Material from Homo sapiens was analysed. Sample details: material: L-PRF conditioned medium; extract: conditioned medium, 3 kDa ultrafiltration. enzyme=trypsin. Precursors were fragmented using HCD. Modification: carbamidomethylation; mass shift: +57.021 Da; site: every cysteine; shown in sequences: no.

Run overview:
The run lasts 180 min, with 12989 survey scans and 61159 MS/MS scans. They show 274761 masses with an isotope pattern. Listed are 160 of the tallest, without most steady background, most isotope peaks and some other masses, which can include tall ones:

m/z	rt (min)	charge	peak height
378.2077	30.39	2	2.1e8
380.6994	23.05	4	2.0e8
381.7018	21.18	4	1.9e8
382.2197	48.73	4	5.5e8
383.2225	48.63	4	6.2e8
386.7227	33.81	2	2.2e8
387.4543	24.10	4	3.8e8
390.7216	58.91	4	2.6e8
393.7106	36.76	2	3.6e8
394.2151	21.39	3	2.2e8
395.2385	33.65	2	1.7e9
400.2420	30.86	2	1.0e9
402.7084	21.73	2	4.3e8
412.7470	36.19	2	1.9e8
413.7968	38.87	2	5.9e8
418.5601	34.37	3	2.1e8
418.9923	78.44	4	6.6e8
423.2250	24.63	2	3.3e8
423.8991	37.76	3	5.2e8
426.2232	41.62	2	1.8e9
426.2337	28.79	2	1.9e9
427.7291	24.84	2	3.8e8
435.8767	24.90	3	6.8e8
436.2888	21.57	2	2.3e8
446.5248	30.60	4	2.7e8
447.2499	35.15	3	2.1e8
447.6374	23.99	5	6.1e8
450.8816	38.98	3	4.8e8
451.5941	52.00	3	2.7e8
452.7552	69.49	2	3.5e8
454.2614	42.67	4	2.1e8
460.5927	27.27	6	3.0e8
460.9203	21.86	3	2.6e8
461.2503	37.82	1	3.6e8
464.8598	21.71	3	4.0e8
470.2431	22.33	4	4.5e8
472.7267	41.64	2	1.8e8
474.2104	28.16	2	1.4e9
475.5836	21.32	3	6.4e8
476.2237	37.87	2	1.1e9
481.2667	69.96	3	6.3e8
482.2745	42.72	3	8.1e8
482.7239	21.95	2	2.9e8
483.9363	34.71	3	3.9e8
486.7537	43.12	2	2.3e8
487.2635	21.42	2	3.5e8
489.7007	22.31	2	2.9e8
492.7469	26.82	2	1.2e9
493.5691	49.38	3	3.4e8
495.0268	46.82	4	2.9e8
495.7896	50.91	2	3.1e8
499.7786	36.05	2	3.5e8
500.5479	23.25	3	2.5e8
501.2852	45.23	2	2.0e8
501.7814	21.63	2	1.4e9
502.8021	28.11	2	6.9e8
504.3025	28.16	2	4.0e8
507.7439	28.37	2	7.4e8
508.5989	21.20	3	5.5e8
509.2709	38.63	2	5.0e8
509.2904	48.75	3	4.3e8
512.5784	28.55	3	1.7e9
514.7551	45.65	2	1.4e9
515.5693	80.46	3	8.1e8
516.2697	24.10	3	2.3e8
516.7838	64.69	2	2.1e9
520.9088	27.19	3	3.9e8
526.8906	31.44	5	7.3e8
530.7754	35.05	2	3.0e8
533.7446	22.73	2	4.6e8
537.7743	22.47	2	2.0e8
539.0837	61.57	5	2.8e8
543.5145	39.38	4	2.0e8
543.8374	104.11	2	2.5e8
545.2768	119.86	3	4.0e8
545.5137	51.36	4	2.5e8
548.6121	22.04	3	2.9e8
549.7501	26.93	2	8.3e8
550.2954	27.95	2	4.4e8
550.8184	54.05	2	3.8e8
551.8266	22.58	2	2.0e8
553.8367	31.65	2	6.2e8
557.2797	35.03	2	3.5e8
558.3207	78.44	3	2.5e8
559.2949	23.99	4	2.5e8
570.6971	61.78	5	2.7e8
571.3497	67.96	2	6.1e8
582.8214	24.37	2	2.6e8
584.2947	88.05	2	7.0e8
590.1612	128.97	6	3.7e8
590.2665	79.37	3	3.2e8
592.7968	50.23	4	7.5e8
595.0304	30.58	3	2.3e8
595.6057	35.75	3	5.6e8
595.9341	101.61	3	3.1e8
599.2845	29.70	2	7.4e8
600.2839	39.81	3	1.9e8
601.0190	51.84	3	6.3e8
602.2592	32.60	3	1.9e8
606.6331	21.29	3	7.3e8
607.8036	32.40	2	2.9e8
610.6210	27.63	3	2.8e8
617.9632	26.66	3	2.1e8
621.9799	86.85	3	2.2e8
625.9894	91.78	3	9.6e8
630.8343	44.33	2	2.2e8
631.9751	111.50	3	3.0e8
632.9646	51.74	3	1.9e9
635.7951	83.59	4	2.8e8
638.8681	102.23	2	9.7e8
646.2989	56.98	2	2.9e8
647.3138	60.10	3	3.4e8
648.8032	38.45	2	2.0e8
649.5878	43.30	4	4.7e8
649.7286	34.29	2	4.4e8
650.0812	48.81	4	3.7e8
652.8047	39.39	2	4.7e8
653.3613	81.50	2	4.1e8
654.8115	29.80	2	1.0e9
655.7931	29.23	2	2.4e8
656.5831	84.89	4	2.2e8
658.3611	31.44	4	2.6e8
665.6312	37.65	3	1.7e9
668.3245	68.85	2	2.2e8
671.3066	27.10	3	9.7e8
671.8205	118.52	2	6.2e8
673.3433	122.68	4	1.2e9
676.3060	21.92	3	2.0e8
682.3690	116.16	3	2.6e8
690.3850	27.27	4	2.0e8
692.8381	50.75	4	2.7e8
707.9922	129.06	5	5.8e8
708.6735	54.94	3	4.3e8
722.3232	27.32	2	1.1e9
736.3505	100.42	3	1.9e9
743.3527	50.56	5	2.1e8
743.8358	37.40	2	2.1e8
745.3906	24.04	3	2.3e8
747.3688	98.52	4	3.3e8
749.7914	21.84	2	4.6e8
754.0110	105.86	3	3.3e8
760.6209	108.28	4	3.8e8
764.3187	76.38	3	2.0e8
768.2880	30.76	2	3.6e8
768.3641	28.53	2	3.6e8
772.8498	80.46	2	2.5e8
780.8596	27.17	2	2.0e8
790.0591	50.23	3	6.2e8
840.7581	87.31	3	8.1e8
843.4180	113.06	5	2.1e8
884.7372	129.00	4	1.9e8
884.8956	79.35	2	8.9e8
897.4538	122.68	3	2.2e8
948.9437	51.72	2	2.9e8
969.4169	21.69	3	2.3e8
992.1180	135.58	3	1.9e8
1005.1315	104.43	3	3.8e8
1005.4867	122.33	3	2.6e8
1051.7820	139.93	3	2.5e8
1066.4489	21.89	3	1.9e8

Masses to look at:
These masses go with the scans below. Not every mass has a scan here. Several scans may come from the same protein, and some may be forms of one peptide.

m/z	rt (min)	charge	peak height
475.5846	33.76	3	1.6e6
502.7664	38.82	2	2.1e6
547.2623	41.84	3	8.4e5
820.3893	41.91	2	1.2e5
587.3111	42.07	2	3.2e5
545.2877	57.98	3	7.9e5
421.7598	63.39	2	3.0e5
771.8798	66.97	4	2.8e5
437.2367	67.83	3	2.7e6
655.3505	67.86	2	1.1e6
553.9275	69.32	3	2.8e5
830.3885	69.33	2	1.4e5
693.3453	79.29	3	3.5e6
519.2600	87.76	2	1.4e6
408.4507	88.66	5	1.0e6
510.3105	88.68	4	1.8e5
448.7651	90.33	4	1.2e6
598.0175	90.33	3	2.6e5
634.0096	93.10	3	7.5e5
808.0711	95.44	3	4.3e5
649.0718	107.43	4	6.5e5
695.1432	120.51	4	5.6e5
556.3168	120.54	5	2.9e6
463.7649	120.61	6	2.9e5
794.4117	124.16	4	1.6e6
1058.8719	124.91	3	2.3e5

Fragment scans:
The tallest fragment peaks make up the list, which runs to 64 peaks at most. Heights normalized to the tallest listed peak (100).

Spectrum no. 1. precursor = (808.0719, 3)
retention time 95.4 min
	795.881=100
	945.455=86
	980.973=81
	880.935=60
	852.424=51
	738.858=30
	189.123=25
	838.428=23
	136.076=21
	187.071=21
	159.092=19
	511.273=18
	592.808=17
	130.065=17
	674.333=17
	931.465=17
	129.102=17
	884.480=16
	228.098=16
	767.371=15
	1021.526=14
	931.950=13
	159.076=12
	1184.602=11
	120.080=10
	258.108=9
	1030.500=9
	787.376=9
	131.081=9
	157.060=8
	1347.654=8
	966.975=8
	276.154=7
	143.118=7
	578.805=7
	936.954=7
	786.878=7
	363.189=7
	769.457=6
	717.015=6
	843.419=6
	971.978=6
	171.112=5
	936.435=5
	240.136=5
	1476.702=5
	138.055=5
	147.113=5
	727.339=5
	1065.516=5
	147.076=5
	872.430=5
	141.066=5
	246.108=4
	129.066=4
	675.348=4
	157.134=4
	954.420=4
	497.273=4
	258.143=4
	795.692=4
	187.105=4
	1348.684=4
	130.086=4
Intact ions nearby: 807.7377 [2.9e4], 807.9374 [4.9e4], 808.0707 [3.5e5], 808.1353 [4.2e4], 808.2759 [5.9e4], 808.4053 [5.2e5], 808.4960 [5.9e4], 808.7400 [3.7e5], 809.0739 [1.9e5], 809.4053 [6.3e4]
What each peak is: y2 +AV (189.123), y3 +S (276.154), y4 +S (363.189), b7 (769.457), b8 +D (884.480), b9 +H (1021.526), b9 2+ (511.273), b10 +Y (1184.602), b10 2+ (592.808), b11 +Y (1347.654), b11 2+ (674.333), b12 +E (1476.702), b12 2+ (738.858), b13 2+ +G (767.371), b14 2+ +G (795.881), b15 2+ +I (852.424), b16 2+ +G (880.935), b17 2+ +E (945.455), b18 2+ +A (980.973), b19 2+ +V (1030.500), y2-H2O (171.112), y3-H2O (258.143), b14-H2O 2+ (786.878), b14-NH3 2+ (787.376), b15-H2O 2+ (843.419), b16-NH3 2+ (872.430), b17-H2O 2+ (936.435), b17-NH3 2+ (936.954), b18-H2O 2+ (971.978), b20-NH3 2+ (1065.516), int. SA-CO (131.081), int. SA-H2O (141.066), int. SA (159.076), int. EG (187.071), int. SSA-H2O (228.098), int. SSA (246.108), int. GEA (258.108), immonium Y (136.076)
Possible peptides:
- GRILTVEDHYYEGGIGEAVSSAV (0.99)
From: Transketolase (TKT, P29401)

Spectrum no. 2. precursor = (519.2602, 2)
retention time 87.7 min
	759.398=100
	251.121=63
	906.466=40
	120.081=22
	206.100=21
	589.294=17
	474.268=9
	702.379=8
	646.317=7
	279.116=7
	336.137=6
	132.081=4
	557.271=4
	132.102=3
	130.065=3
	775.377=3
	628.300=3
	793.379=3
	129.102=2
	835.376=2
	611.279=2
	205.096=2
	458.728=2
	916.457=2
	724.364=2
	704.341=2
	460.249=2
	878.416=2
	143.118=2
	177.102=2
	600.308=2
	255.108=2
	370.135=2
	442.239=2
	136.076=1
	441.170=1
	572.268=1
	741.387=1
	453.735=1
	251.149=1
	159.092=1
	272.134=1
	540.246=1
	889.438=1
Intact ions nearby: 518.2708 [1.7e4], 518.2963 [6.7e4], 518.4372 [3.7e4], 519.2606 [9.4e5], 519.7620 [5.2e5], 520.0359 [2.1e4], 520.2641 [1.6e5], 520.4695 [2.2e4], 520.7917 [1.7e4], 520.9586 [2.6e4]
What each peak is: y1 +I (132.102), y4 +RDA (474.268), y5 +D (589.294), y6 +I (702.379), y7 +G (759.398), y8 +F (906.466), y8 2+ (453.735), b2 +MF (279.116), b3 +G (336.137), b7 (835.376), y5-NH3 (572.268), y7-H2O (741.387), y8-NH3 (889.438), a2 (251.121), int. FG-CO (177.102), int. FG (205.096), int. DR (272.134), int. GIDR (442.239), immonium F (120.081)
Possible peptides:
- MFGIDRDAI (0.99)
From: Transketolase (TKT, P29401)

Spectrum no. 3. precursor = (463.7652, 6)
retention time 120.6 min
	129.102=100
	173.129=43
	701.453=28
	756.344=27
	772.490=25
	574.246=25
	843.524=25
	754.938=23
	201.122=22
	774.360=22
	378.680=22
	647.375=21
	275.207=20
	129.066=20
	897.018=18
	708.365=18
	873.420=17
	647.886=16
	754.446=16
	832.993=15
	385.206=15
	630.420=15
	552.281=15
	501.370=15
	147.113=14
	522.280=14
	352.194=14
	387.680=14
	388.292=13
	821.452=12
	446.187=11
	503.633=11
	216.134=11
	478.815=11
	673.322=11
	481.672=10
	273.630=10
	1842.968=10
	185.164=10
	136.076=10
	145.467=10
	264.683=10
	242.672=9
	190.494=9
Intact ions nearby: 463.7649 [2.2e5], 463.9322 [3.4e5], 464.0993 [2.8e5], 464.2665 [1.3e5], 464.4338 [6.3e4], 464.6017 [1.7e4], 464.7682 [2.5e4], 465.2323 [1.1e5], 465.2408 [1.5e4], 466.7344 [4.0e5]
What each peak is: y1 +K (147.113), y2 +K (275.207), y3 +L (388.292), y4 +L (501.370), y5 +E (630.420), y6 +A (701.453), y7 +A (772.490), y8 +A (843.524), y9 2+ +L (478.815), y12 2+ +HEA (647.375), y14 2+ +TL (754.446), b2 +SK (216.134), b4 +DD (446.187), b5 +Q (574.246), b6 +V (673.322), b7 +T (774.360), b7 2+ (387.680), b8 +V (873.420), b10 2+ +IG (522.280), y1-H2O (129.102), b7-H2O (756.344), b7-H2O 2+ (378.680), int. GA (129.066), int. VT-CO (173.129), int. VT (201.122), int. TLH (352.194), int. EALA (385.206)
Possible peptides:
- SKDDQVTVIGAGVTLHEALAAAELLKK (0.99)
From: Transketolase (TKT, P29401)

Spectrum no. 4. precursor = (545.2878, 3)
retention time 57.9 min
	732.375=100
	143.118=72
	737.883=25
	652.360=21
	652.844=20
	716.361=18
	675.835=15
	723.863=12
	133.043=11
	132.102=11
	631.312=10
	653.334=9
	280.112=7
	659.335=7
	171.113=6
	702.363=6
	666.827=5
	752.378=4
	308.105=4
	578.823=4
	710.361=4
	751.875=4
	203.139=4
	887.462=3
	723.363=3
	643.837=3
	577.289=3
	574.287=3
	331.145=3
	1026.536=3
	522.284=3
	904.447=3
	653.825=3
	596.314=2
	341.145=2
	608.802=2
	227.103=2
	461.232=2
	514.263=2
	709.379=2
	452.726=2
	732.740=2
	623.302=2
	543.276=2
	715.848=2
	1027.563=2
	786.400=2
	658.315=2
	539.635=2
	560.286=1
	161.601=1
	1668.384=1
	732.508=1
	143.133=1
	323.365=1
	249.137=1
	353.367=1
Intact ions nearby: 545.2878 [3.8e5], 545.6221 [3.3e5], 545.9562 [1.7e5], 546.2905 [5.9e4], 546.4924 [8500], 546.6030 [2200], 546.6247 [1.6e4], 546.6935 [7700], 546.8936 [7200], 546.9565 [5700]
What each peak is: y1 +I (132.102), y2 +A (203.139), y5 +PEN (543.276), y7 +SR (786.400), y8 +T (887.462), y9 2+ +R (522.284), y10 2+ +I (578.823), y11 2+ +F (652.360), y12 2+ +C (732.375), b2 +GI (171.113), b3 +C (331.145), b11 2+ (659.335), b12 2+ +N (716.361), b13 2+ +A (751.875), y9-NH3 (1026.536), y12-H2O 2+ (723.363), y12-NH3 2+ (723.863), a2 (143.118), int. PE (227.103), int. CF-CO (280.112), int. CF (308.105), int. PEN (341.145), int. CFIR (577.289), immonium C(cam) (133.043), b13 2+ iso1 (752.378)
Possible peptides:
- GICFIRTSRPENAI (0.99)
From: Transketolase (TKT, P29401)

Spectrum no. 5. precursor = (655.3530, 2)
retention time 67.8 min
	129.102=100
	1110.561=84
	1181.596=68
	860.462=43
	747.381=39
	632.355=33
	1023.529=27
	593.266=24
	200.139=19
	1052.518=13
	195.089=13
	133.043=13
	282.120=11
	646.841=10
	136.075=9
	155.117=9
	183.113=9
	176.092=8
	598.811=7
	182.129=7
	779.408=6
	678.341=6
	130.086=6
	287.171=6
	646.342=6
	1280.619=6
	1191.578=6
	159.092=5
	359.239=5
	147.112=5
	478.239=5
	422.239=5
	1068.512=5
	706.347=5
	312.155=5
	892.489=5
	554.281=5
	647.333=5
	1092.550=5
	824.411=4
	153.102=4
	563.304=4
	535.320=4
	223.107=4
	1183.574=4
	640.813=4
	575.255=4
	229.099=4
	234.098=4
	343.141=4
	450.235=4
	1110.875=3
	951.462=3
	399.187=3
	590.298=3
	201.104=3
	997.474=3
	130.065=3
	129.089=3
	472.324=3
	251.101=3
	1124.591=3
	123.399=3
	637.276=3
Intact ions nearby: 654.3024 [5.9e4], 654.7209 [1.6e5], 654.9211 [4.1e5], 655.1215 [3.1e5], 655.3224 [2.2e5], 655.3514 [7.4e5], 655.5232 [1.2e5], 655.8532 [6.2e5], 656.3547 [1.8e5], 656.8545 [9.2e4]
What each peak is: y1 +K (147.112), y8 (860.462), y9 +D[Cation:Na] (997.474), y10 +I (1110.561), y11 +A (1181.596), b2 +KA (200.139), b4 +ID[Cation:Na] (450.235), b10 (1092.550), y1-H2O (129.102), y1-NH3 (130.086), b2-H2O (182.129), b2-NH3 (183.113), a4 (422.239), precursor-H2O 2+ (646.342), precursor-NH3 2+ (646.841)
Possible peptides:
- KAIDEDLTALAK with a sodium ion in place of a proton (+21.982 Da) (unlocalised) (0.90)
From: TRAF2 and NCK-interacting protein kinase (TNIK, Q9UKE5)

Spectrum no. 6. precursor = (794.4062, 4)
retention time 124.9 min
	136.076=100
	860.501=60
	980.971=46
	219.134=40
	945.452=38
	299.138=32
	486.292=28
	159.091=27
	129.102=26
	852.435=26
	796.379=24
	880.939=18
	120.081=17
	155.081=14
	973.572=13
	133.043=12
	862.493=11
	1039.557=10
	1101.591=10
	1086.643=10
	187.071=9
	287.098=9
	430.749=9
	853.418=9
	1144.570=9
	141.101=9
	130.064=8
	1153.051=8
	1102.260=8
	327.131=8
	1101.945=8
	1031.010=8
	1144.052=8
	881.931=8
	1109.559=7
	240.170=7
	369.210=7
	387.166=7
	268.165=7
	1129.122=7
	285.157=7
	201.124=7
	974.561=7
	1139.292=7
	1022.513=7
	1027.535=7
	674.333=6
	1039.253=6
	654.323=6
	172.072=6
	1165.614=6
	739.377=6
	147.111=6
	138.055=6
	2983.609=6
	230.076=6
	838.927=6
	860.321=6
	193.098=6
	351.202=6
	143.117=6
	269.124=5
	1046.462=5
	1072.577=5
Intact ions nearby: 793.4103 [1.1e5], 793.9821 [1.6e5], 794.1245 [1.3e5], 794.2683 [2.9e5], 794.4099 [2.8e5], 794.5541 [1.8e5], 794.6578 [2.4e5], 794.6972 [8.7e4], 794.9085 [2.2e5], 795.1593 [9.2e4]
Relative to scan 1, the neutral mass is about 752.40 Da heavier. The peaks in common include scan 1's b11 2+, b15 2+, b16 2+, b17 2+ and b18 2+.
What each peak is: y2 +TV (219.134), y5 +PGI (486.292), b11 2+ (674.333), b15 2+ (852.435), b16 2+ +G (880.939), b17 2+ +E (945.452), b18 2+ +A (980.971), b18 3+ (654.323), b22 2+ (1153.051), y2-H2O (201.124), b22-H2O 2+ (1144.052), int. PGI (268.165), int. GGIG (285.157), int. PGIT (369.210), immonium Y (136.076)
Possible peptides:
- GRILTVEDHYYEGGIGEAVSSAVVGEPGITV (0.90)
From: Transketolase (TKT, P29401)

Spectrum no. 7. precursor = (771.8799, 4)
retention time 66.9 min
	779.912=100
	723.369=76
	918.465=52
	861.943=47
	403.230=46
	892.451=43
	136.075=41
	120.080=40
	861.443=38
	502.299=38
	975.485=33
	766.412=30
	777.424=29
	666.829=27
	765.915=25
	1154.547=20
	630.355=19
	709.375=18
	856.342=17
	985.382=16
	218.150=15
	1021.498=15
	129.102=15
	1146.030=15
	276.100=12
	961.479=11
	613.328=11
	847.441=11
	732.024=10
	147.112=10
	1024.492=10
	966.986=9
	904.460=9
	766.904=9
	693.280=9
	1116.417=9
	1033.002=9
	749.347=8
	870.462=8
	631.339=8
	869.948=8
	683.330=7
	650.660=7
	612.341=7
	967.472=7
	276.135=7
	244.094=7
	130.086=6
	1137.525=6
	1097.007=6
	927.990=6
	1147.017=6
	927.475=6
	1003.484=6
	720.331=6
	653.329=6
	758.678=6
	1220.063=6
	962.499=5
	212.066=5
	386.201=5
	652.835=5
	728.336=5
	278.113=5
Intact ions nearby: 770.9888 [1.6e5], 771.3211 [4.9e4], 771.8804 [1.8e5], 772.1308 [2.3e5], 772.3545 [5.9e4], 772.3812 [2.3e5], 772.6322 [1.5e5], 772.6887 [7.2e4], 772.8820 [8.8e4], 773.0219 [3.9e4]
What each peak is: y1 +K (147.112), y2 +A (218.150), y4 +GQ (403.230), y5 +V (502.299), y6 +Q (630.355), y7 +F (777.424), y8 +D (892.451), y9 +E (1021.498), b11 2+ (666.829), b12 2+ +I (723.369), b13 2+ +I (779.912), b14 2+ +Y (861.443), b15 2+ +N (918.465), b16 2+ +N (975.485), b16 3+ (650.660), b19 2+ +NED (1154.547), y1-H2O (129.102), y1-NH3 (130.086), y4-NH3 (386.201), y6-NH3 (613.328), y9-H2O (1003.484), b19-NH3 2+ (1146.030), int. EN (244.094), int. FQ (276.135), int. YN (278.113), immonium F (120.080), immonium Y (136.075), b14 2+ iso1 (861.943)
Possible peptides:
- CFIRTSRPENAIIYNNNEDFQVGQAK (0.99)
From: Transketolase (TKT, P29401)

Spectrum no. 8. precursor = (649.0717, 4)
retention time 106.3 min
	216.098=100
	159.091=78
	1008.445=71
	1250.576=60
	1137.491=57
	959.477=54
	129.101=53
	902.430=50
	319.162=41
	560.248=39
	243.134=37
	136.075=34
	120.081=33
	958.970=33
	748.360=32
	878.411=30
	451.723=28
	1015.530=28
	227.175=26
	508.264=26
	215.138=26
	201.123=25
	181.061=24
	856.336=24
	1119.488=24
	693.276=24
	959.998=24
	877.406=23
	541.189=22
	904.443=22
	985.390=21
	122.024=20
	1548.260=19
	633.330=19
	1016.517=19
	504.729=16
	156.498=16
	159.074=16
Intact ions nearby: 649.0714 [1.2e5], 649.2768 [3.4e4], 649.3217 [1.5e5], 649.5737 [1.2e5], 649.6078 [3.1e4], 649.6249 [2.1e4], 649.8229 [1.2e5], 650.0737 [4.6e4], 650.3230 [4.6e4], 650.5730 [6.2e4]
What each peak is: no assignments
Possible peptides: none found

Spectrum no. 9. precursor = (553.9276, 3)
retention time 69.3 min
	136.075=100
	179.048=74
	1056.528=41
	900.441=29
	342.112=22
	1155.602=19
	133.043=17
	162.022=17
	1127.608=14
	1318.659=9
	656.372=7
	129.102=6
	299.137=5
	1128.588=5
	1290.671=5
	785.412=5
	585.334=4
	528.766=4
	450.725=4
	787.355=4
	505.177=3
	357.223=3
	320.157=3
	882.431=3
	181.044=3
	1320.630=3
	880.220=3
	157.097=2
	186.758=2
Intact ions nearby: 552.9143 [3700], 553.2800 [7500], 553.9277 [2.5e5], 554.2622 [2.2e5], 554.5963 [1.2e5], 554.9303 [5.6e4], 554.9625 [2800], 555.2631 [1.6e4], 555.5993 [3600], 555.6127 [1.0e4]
What each peak is: y1 +C (179.048), y2 +Y (342.112), y3 +Y (505.177), b3 +ISR (357.223), b5 +VE (585.334), b6 +A (656.372), b7 +E (785.412), b8 +D (900.441), b8 2+ (450.725), b10 +VG (1056.528), b10 2+ (528.766), b11 +V (1155.602), b12 +Y (1318.659), b8-H2O (882.431), a11 (1127.608), a12 (1290.671), int. VG-CO (129.102), int. VG (157.097), immonium C(cam) (133.043), immonium Y (136.075)
Possible peptides:
- ISRVEAEDVGVYYC (0.99)
From: Probable non-functional immunoglobulin kappa variable 2D-24 (IGKV2D-24, A0A075B6R9) (or a close relative)

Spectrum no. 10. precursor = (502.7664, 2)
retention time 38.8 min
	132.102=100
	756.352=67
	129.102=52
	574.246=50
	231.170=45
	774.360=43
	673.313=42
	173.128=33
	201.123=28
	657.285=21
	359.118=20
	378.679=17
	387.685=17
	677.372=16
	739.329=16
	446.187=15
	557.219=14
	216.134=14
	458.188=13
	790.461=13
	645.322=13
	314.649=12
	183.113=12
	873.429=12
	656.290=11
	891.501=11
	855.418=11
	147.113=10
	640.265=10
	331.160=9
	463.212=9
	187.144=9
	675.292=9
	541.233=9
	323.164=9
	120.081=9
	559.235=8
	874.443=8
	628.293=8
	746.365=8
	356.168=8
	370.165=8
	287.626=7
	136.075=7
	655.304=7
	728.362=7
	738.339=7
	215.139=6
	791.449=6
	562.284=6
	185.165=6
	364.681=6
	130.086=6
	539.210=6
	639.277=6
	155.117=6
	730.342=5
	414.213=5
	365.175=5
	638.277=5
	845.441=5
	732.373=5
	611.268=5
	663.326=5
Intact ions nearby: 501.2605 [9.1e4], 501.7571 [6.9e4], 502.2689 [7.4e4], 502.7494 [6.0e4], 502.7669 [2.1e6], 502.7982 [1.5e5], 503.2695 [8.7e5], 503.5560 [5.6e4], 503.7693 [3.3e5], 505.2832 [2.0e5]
Compared with scan 3, this peptide measures about 1773.03 Da lighter. The peaks in common include that scan's b2, b4, b5, b6, b7, b7 2+ and b8.
What each peak is: y1 +I (132.102), y2 +V (231.170), b2 +SK (216.134), b3 +D (331.160), b4 +D (446.187), b5 +Q (574.246), b5 2+ (287.626), b6 +V (673.313), b7 +T (774.360), b7 2+ (387.685), b8 +V (873.429), b5-NH3 (557.219), b6-H2O (655.304), b6-NH3 (656.290), b7-H2O (756.352), b7-H2O 2+ (378.679), b8-H2O (855.418), a6 (645.322), a7 (746.365), int. VT-CO (173.128), int. VT-H2O (183.113), int. VT (201.123), int. DDQ (359.118), int. DDQV (458.188)
Possible peptides:
- SKDDQVTVI (0.99)
From: Transketolase (TKT, P29401)

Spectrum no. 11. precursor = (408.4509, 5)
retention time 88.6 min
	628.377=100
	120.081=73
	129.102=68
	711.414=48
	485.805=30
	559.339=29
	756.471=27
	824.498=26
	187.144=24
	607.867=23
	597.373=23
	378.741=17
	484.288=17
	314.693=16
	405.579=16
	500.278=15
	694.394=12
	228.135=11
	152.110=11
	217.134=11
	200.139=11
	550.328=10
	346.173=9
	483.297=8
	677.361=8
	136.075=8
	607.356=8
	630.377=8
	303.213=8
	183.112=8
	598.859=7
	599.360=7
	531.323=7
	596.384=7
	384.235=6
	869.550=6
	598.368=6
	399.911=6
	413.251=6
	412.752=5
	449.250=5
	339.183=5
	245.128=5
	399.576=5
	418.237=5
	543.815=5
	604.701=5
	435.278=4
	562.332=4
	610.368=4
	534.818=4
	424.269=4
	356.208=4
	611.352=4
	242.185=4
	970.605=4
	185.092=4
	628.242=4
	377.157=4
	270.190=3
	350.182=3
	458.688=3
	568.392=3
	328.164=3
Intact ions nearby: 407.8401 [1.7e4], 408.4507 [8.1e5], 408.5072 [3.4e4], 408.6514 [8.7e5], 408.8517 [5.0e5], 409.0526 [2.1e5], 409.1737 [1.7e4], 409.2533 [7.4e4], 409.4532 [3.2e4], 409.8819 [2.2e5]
What each peak is: y2 +RK (303.213), y2 2+ (152.110), y3 +D (418.237), y4 +L (531.323), y5 +P (628.377), y5 2+ (314.693), y6 +K (756.471), y6 2+ (378.741), y7 +I (869.550), y7 2+ (435.278), y8 +T (970.605), y8 2+ (485.805), y9 2+ +F (559.339), y10 2+ +P (607.867), y10 3+ (405.579), b2 +IN (228.135), b5 +IRV (596.384), b7 +LD (824.498), b7 2+ (412.752), b9 2+ +PF (534.818), y1-H2O (129.102), y5-H2O (610.368), y5-NH3 (611.352), y9-H2O 2+ (550.328), y10-H2O 2+ (598.859), y10-NH3 2+ (599.360), a2 (200.139), a5 (568.392), int. PF-CO (217.134), int. IK (242.185), int. PF (245.128), int. IR (270.190), int. PFT-H2O (328.164), int. PFT (346.173), int. NIR (384.235), int. RVLD (484.288), immonium F (120.081), b7 2+ iso1 (413.251)
Possible peptides:
- INIRVLDPFTIKPLDRK (0.90)
- INIRVDLPFTIKPLDRK (0.10)
The order of two neighbouring residues is in doubt.
From: Transketolase (TKT, P29401)

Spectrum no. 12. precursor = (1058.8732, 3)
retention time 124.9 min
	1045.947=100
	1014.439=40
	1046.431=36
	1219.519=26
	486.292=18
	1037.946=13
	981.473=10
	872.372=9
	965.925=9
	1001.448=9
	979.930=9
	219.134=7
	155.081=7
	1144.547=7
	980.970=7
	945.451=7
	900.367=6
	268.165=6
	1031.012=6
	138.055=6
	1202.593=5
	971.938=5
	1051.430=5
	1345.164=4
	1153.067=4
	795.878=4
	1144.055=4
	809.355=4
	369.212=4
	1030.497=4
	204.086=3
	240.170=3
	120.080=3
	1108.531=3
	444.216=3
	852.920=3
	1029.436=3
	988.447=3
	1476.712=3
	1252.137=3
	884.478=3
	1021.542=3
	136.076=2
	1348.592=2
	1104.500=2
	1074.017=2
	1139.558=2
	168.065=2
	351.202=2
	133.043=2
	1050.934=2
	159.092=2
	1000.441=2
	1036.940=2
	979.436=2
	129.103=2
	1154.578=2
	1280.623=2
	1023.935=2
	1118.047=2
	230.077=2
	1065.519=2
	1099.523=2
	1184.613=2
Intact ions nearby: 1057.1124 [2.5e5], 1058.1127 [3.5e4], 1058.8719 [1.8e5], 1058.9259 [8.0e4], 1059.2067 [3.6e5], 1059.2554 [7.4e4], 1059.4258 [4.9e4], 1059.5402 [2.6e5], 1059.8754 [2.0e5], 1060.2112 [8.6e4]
The same neutral mass as scan 6, in a different charge state and at about the same time. Shared peaks include that scan's b17 2+, b18 2+, b22 2+, y2 and y5.
What each peak is: y2 +TV (219.134), y5 +PGI (486.292), b8 (884.478), b9 +H (1021.542), b10 +Y (1184.613), b12 +YE (1476.712), b14 2+ +GG (795.878), b17 2+ +IGE (945.451), b18 2+ +A (980.970), b19 2+ +V (1030.497), b20 2+ +S (1074.017), b22 2+ +SA (1153.067), b23 2+ +V (1202.593), b24 2+ +V (1252.137), b25 2+ +G (1280.623), b26 2+ +E (1345.164), b20-NH3 2+ (1065.519), b21-H2O 2+ (1108.531), b22-H2O 2+ (1144.055), b22-NH3 2+ (1144.547), int. PGI (268.165), int. PGIT (369.212), immonium Y (136.076), b18 2+ iso1 (981.473)
Possible peptides:
- GRILTVEDHYYEGGIGEAVSSAVVGEPGITV (0.99)
From: Transketolase (TKT, P29401)

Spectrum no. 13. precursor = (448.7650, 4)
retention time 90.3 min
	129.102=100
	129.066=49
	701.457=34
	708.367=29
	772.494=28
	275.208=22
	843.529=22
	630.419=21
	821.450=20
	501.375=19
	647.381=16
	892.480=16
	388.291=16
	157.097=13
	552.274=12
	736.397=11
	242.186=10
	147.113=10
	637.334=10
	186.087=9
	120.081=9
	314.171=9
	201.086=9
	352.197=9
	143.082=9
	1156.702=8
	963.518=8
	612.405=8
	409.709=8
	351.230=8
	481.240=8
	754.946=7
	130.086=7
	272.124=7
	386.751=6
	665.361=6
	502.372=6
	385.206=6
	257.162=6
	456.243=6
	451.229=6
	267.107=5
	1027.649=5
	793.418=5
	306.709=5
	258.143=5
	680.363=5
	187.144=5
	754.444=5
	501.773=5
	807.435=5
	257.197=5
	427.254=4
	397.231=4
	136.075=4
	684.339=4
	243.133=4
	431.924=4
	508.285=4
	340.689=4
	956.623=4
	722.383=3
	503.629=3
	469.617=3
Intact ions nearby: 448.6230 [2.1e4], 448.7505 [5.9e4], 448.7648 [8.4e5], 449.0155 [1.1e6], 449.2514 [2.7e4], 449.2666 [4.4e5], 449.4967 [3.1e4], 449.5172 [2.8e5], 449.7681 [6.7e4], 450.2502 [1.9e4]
Compared with scan 3, this peptide measures about 985.52 Da lighter. The peaks in common include that scan's y3, y4, y5, y6, y7, y8, y12 2+ and y14 2+.
What each peak is: y1 +K (147.113), y2 +K (275.208), y3 +L (388.291), y4 +L (501.375), y5 +E (630.419), y6 +A (701.457), y6 2+ (351.230), y7 +A (772.494), y7 2+ (386.751), y8 +A (843.529), y9 +L (956.623), y10 +A (1027.649), y11 +E (1156.702), y12 2+ +H (647.381), y12 3+ (431.924), y13 3+ +L (469.617), y14 2+ +T (754.444), b2 +GA (129.066), b3 +G (186.087), y1-H2O (129.102), y1-NH3 (130.086), y2-H2O (257.197), y5-H2O (612.405), y5-H2O 2+ (306.709), b9-H2O 2+ (409.709), b11-H2O 2+ (501.773), b14-H2O 2+ (637.334), int. AA (143.082), int. GV (157.097), int. EA (201.086), int. LK (242.186), int. EL (243.133), int. GVT (258.143), int. HE (267.107), int. AAE (272.124), int. EAL (314.171), int. TLH (352.197), int. EALA (385.206), int. AELL (427.254), int. LHEA (451.229), int. TLHE (481.240), y14 2+ iso1 (754.946)
Possible peptides:
- GAGVTLHEALAAAELLKK (0.99)
From: Transketolase (TKT, P29401)

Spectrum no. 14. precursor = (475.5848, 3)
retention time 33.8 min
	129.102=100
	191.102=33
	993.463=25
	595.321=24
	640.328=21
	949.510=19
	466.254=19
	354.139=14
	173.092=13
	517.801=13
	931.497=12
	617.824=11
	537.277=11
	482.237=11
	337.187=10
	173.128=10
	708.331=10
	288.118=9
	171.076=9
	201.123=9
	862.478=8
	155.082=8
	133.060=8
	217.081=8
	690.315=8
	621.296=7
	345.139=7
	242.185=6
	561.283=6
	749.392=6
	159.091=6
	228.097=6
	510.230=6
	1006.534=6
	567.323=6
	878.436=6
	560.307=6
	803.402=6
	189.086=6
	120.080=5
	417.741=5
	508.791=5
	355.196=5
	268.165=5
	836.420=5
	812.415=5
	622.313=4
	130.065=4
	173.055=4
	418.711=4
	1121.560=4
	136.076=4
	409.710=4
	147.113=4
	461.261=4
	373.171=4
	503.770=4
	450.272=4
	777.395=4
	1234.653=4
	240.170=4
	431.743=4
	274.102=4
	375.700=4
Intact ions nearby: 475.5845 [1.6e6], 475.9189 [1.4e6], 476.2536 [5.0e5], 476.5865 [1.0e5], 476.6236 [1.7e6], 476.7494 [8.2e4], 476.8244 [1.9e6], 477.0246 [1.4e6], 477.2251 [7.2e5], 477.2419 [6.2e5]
What each peak is: y2 +TA (191.102), b2 +IK (242.185), b5 +SEH (595.321), b7 +PG (749.392), b8 +L (862.478), b8 2+ (431.743), b9 +S (949.510), b11 2+ +IG (560.307), b12 +D (1234.653), b12 2+ (617.824), y2-H2O (173.092), y3-H2O (288.118), y4-H2O (345.139), y9-H2O (812.415), b9-H2O (931.497), b9-H2O 2+ (466.254), a5 (567.323), int. PGL (268.165), int. GDT (274.102), int. SEH (354.139), int. PGLS (355.196), int. SIGD (373.171), int. KSEH (482.237)
Possible peptides:
- IKSEHPGLSIGDTA (0.98)
From: High mobility group protein B2 (HMGB2, P26583)

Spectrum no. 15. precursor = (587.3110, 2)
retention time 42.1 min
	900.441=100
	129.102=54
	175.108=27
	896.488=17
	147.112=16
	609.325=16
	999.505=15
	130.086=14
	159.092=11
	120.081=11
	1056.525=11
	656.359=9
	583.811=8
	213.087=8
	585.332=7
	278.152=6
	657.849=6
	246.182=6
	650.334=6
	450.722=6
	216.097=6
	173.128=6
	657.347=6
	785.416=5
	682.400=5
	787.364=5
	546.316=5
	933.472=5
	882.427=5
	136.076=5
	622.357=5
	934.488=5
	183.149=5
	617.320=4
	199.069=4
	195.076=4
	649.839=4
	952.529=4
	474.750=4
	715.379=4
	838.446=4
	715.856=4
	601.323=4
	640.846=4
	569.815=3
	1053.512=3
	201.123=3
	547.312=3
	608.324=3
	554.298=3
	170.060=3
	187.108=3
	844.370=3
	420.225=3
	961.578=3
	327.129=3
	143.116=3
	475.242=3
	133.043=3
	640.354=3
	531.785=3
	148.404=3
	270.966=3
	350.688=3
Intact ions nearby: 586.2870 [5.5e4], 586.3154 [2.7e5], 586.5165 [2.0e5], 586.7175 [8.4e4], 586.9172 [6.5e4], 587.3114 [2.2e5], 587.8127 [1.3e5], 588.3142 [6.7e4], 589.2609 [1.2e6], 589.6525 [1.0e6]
Relative to scan 9, the neutral mass is about 486.15 Da lighter. Recurring here: scan 9's b5, b7, b8, b8 2+ and b10.
What each peak is: y2 +GV (175.108), b2 +IS (201.123), b5 +RVE (585.332), b7 +AE (785.416), b8 +D (900.441), b8 2+ (450.722), b9 +V (999.505), b10 +G (1056.525), b8-H2O (882.427), a2 (173.128)
Possible peptides:
- ISRVEAEDVGV (0.99)
From: Probable non-functional immunoglobulin kappa variable 2D-24 (IGKV2D-24, A0A075B6R9) (or a close relative)

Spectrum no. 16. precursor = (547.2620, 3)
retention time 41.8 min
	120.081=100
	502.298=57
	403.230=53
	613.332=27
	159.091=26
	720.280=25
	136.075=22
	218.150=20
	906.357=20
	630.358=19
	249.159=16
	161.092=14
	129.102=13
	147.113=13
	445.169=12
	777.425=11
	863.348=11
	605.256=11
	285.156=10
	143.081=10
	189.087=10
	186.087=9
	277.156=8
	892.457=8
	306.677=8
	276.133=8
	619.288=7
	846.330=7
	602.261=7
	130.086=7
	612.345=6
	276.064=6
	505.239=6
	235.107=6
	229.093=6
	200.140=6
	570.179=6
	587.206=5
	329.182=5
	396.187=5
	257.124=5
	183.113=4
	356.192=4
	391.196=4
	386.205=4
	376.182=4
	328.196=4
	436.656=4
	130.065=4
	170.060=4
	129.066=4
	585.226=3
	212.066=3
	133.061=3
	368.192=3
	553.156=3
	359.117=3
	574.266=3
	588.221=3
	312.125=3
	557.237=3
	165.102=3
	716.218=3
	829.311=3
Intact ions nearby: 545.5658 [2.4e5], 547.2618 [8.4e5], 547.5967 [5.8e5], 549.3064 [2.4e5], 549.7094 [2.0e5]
Relative to scan 7, this peptide measures about 1444.73 Da lighter. The peaks in common include that scan's y1, y2, y4, y5, y6, y7 and y8.
What each peak is: y1 +K (147.113), y2 +A (218.150), y4 +GQ (403.230), y5 +V (502.298), y6 +Q (630.358), y7 +F (777.425), y8 +D (892.457), b2 +IY (277.156), b3 +N (391.196), b4 +N (505.239), b5 +N (619.288), b7 +ED (863.348), y1-H2O (129.102), y1-NH3 (130.086), y2-H2O (200.140), y3-H2O (328.196), y3-NH3 (329.182), y4-NH3 (386.205), y6-NH3 (613.332), b5-NH3 (602.261), b7-NH3 (846.330), a2 (249.159), int. GQ (186.087), int. NN (229.093), int. GQA (257.124), int. FQ (276.133), int. QVG (285.156), int. VGQA (356.192), int. NED (359.117), immonium F (120.081), immonium Y (136.075)
Possible peptides:
- IYNNNEDFQVGQAK (0.99)
From: Transketolase (TKT, P29401)

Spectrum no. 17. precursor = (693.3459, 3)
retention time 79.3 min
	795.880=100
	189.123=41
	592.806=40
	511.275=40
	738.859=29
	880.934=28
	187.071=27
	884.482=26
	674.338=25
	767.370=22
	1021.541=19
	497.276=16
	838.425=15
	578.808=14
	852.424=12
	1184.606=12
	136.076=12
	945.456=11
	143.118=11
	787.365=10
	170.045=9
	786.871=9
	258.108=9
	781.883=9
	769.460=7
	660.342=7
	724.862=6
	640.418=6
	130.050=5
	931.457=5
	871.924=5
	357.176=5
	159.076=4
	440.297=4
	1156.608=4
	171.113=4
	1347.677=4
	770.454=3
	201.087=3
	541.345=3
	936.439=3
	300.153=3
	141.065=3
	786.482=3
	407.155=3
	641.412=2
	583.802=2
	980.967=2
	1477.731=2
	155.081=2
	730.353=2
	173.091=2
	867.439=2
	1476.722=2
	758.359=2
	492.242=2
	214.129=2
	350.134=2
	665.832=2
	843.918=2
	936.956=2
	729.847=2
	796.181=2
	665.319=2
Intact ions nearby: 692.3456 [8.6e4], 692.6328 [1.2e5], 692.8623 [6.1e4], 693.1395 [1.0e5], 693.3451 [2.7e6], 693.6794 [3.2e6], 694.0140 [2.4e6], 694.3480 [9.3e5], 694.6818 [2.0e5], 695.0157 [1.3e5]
Relative to scan 1, this peptide measures about 344.18 Da lighter. The peaks in common include that scan's b12 2+, b13 2+, b14 2+, b15 2+, b16 2+, b17 2+, b18 2+ and y2.
What each peak is: y2 +AV (189.123), b2 +GR (214.129), b4 +IL (440.297), b5 +T (541.345), b6 +V (640.418), b7 +E (769.460), b8 +D (884.482), b9 +H (1021.541), b9 2+ (511.275), b10 +Y (1184.606), b10 2+ (592.806), b11 +Y (1347.677), b11 2+ (674.338), b12 +E (1476.722), b12 2+ (738.859), b13 2+ +G (767.370), b14 2+ +G (795.880), b15 2+ +I (852.424), b16 2+ +G (880.934), b17 2+ +E (945.456), b18 2+ +A (980.967), y2-H2O (171.113), y3-H2O (300.153), y4-H2O (357.176), b10-H2O 2+ (583.802), b12-H2O 2+ (729.847), b12-NH3 2+ (730.353), b13-H2O 2+ (758.359), b14-H2O 2+ (786.871), b14-NH3 2+ (787.365), b16-H2O 2+ (871.924), a10 (1156.608), int. EG-CO (159.076), int. EA-CO (173.091), int. EG (187.071), int. EA (201.087), int. GEA (258.108), int. YEG (350.134), int. YEGG (407.155), immonium Y (136.076), b12 iso1 (1477.731)
Possible peptides:
- GRILTVEDHYYEGGIGEAV (0.99)
From: Transketolase (TKT, P29401)

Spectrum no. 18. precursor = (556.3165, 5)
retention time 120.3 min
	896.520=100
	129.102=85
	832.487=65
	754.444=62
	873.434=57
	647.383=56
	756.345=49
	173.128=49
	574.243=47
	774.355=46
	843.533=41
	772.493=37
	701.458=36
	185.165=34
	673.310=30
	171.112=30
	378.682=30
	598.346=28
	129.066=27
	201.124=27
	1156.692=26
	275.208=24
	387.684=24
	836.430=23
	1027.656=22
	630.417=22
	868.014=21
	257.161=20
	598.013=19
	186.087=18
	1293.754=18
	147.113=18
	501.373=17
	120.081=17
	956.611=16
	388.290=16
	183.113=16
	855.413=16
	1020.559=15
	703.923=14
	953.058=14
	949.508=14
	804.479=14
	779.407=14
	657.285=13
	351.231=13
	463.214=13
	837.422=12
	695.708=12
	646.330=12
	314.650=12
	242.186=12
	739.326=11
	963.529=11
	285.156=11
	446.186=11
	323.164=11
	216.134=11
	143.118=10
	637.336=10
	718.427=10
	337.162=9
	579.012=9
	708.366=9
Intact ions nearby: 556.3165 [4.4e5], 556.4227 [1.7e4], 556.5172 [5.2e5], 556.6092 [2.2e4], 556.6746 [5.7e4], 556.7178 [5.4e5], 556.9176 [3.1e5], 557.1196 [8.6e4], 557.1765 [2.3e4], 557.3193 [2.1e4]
Same neutral mass as scan 3, in a different charge state and at about the same time. Recurring here: that scan's y3, y4, y5, y6, y7, y8, y12 2+ and y14 2+.
What each peak is: y1 +K (147.113), y2 +K (275.208), y3 +L (388.290), y4 +L (501.373), y5 +E (630.417), y6 +A (701.458), y6 2+ (351.231), y7 +A (772.493), y8 +A (843.533), y9 +L (956.611), y10 +A (1027.656), y11 +E (1156.692), y12 +H (1293.754), y12 2+ (647.383), y13 2+ +L (703.923), y14 2+ +T (754.444), y16 2+ +GV (832.487), y17 2+ +A (868.014), y17 3+ (579.012), y18 2+ +G (896.520), y18 3+ (598.013), y19 2+ +I (953.058), b2 +SK (216.134), b4 +DD (446.186), b5 +Q (574.243), b6 +V (673.310), b6 2+ (337.162), b7 +T (774.355), b7 2+ (387.684), b8 +V (873.434), y1-H2O (129.102), b7-H2O (756.345), b7-H2O 2+ (378.682), b8-H2O (855.413), int. GA (129.066), int. IG-CO (143.118), int. IG (171.112), int. VT-CO (173.128), int. VT-H2O (183.113), int. GAG (186.087), int. VT (201.124), int. LK (242.186), int. GAGV (285.156), y18 3+ iso1 (598.346)
Possible peptides:
- SKDDQVTVIGAGVTLHEALAAAELLKK (0.99)
From: Transketolase (TKT, P29401)

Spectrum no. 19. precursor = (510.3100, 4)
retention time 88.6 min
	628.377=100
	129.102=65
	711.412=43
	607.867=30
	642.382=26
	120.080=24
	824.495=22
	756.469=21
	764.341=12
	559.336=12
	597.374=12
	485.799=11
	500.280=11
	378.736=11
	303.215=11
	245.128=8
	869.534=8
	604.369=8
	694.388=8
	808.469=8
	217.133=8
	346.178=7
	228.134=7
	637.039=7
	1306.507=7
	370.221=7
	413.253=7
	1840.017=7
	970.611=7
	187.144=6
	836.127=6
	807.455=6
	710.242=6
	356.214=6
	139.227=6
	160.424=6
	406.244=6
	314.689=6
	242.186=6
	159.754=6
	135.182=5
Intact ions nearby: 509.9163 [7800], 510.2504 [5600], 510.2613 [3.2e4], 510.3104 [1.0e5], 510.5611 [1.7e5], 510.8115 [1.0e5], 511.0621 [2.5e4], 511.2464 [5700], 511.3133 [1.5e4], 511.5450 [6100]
The same neutral mass as scan 11, in a different charge state and at about the same time. The peaks in common include scan 11's y5, y5 2+, y6, y6 2+, y8, y8 2+, y9 2+ and y10 2+.
What each peak is: y2 +RK (303.215), y5 +PLD (628.377), y5 2+ (314.689), y6 +K (756.469), y6 2+ (378.736), y8 +TI (970.611), y8 2+ (485.799), y9 2+ +F (559.336), y10 2+ +P (607.867), y15 3+ (604.369), y16 3+ +N (642.382), b2 +IN (228.134), b7 (824.495), y1-H2O (129.102), y6-NH3 2+ (370.221), int. PF-CO (217.133), int. IK (242.186), int. PF (245.128), int. PFT (346.178), immonium F (120.080)
Possible peptides:
- INIRVLDPFTIKPLDRK (0.80)
- INIRVDLPFTIKPLDRK (0.20)
The order of two neighbouring residues is in doubt.
From: Transketolase (TKT, P29401), if the peptide is right

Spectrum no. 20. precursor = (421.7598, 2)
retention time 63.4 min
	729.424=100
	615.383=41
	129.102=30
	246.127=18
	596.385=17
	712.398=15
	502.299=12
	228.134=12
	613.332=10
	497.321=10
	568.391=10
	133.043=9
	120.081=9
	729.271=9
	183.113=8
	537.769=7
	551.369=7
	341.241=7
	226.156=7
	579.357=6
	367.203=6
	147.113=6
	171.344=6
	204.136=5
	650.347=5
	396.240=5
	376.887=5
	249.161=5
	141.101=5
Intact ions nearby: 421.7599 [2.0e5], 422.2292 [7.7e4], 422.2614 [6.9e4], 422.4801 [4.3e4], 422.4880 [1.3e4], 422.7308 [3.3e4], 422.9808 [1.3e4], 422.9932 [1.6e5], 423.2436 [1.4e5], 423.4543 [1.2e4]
What each peak is: y4 (502.299), y5 +I (615.383), y6 +N (729.424), b2 +IN (228.134), b4 +IR (497.321), b4 2+ (249.161), b5 +V (596.385), y6-NH3 (712.398), b5-NH3 (579.357), a5 (568.391)
Possible peptides:
- INIRVLD (0.99)
From: Transketolase (TKT, P29401) (or a close relative)

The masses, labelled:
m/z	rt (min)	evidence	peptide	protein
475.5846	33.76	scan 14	IKSEHPGLSIGDTA	HMGB2
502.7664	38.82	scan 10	SKDDQVTVI	TKT
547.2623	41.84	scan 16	IYNNNEDFQVGQAK	TKT
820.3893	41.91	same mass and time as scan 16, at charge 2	IYNNNEDFQVGQAK	TKT
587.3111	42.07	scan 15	ISRVEAEDVGV	IGKV2D-24 (or a close relative)
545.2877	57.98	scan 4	GICFIRTSRPENAI	TKT
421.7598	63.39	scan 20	INIRVLD	TKT (or a close relative)
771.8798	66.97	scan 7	CFIRTSRPENAIIYNNNEDFQVGQAK	TKT
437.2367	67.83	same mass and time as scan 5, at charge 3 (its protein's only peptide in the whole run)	KAIDEDLTALAK plus a sodium ion in place of a proton (+21.982 Da), site not determined	TNIK (rests on one peptide)
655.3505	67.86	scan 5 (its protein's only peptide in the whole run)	KAIDEDLTALAK plus a sodium ion in place of a proton (+21.982 Da), site not determined	TNIK (rests on one peptide)
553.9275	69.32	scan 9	ISRVEAEDVGVYYC	IGKV2D-24 (or a close relative)
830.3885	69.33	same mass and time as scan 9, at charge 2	ISRVEAEDVGVYYC	IGKV2D-24 (or a close relative)
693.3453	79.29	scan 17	GRILTVEDHYYEGGIGEAV	TKT
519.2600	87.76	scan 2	MFGIDRDAI	TKT
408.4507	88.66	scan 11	INIRVLDPFTIKPLDRK	TKT
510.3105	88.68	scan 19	INIRVLDPFTIKPLDRK (uncertain)	TKT, if the peptide is right
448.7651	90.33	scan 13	GAGVTLHEALAAAELLKK	TKT
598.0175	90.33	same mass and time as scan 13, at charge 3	GAGVTLHEALAAAELLKK	TKT
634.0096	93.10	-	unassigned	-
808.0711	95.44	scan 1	GRILTVEDHYYEGGIGEAVSSAV	TKT
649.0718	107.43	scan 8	unassigned	-
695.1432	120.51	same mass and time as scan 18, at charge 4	SKDDQVTVIGAGVTLHEALAAAELLKK	TKT
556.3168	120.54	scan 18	SKDDQVTVIGAGVTLHEALAAAELLKK	TKT
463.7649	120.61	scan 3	SKDDQVTVIGAGVTLHEALAAAELLKK	TKT
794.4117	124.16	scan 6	GRILTVEDHYYEGGIGEAVSSAVVGEPGITV	TKT
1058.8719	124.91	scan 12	GRILTVEDHYYEGGIGEAVSSAVVGEPGITV	TKT

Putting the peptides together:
- Scans 1, 2, 3, 4, 6, 7, 10, 11, 12, 13, 16, 17, 18 and 20: 12 peptides of Transketolase (TKT, P29401). These scans cover residues 466-493, 498-524, 527-543, 554-584 and 604-612 of its 623 residues. 1 of the peptides could also come from a close relative. Scan 19 may belong here too.
- Scans 9 and 15: 2 peptides of Probable non-functional immunoglobulin kappa variable 2D-24 (IGKV2D-24, A0A075B6R9). These scans cover residues 100-113 of its 120 residues. Each could also come from a close relative.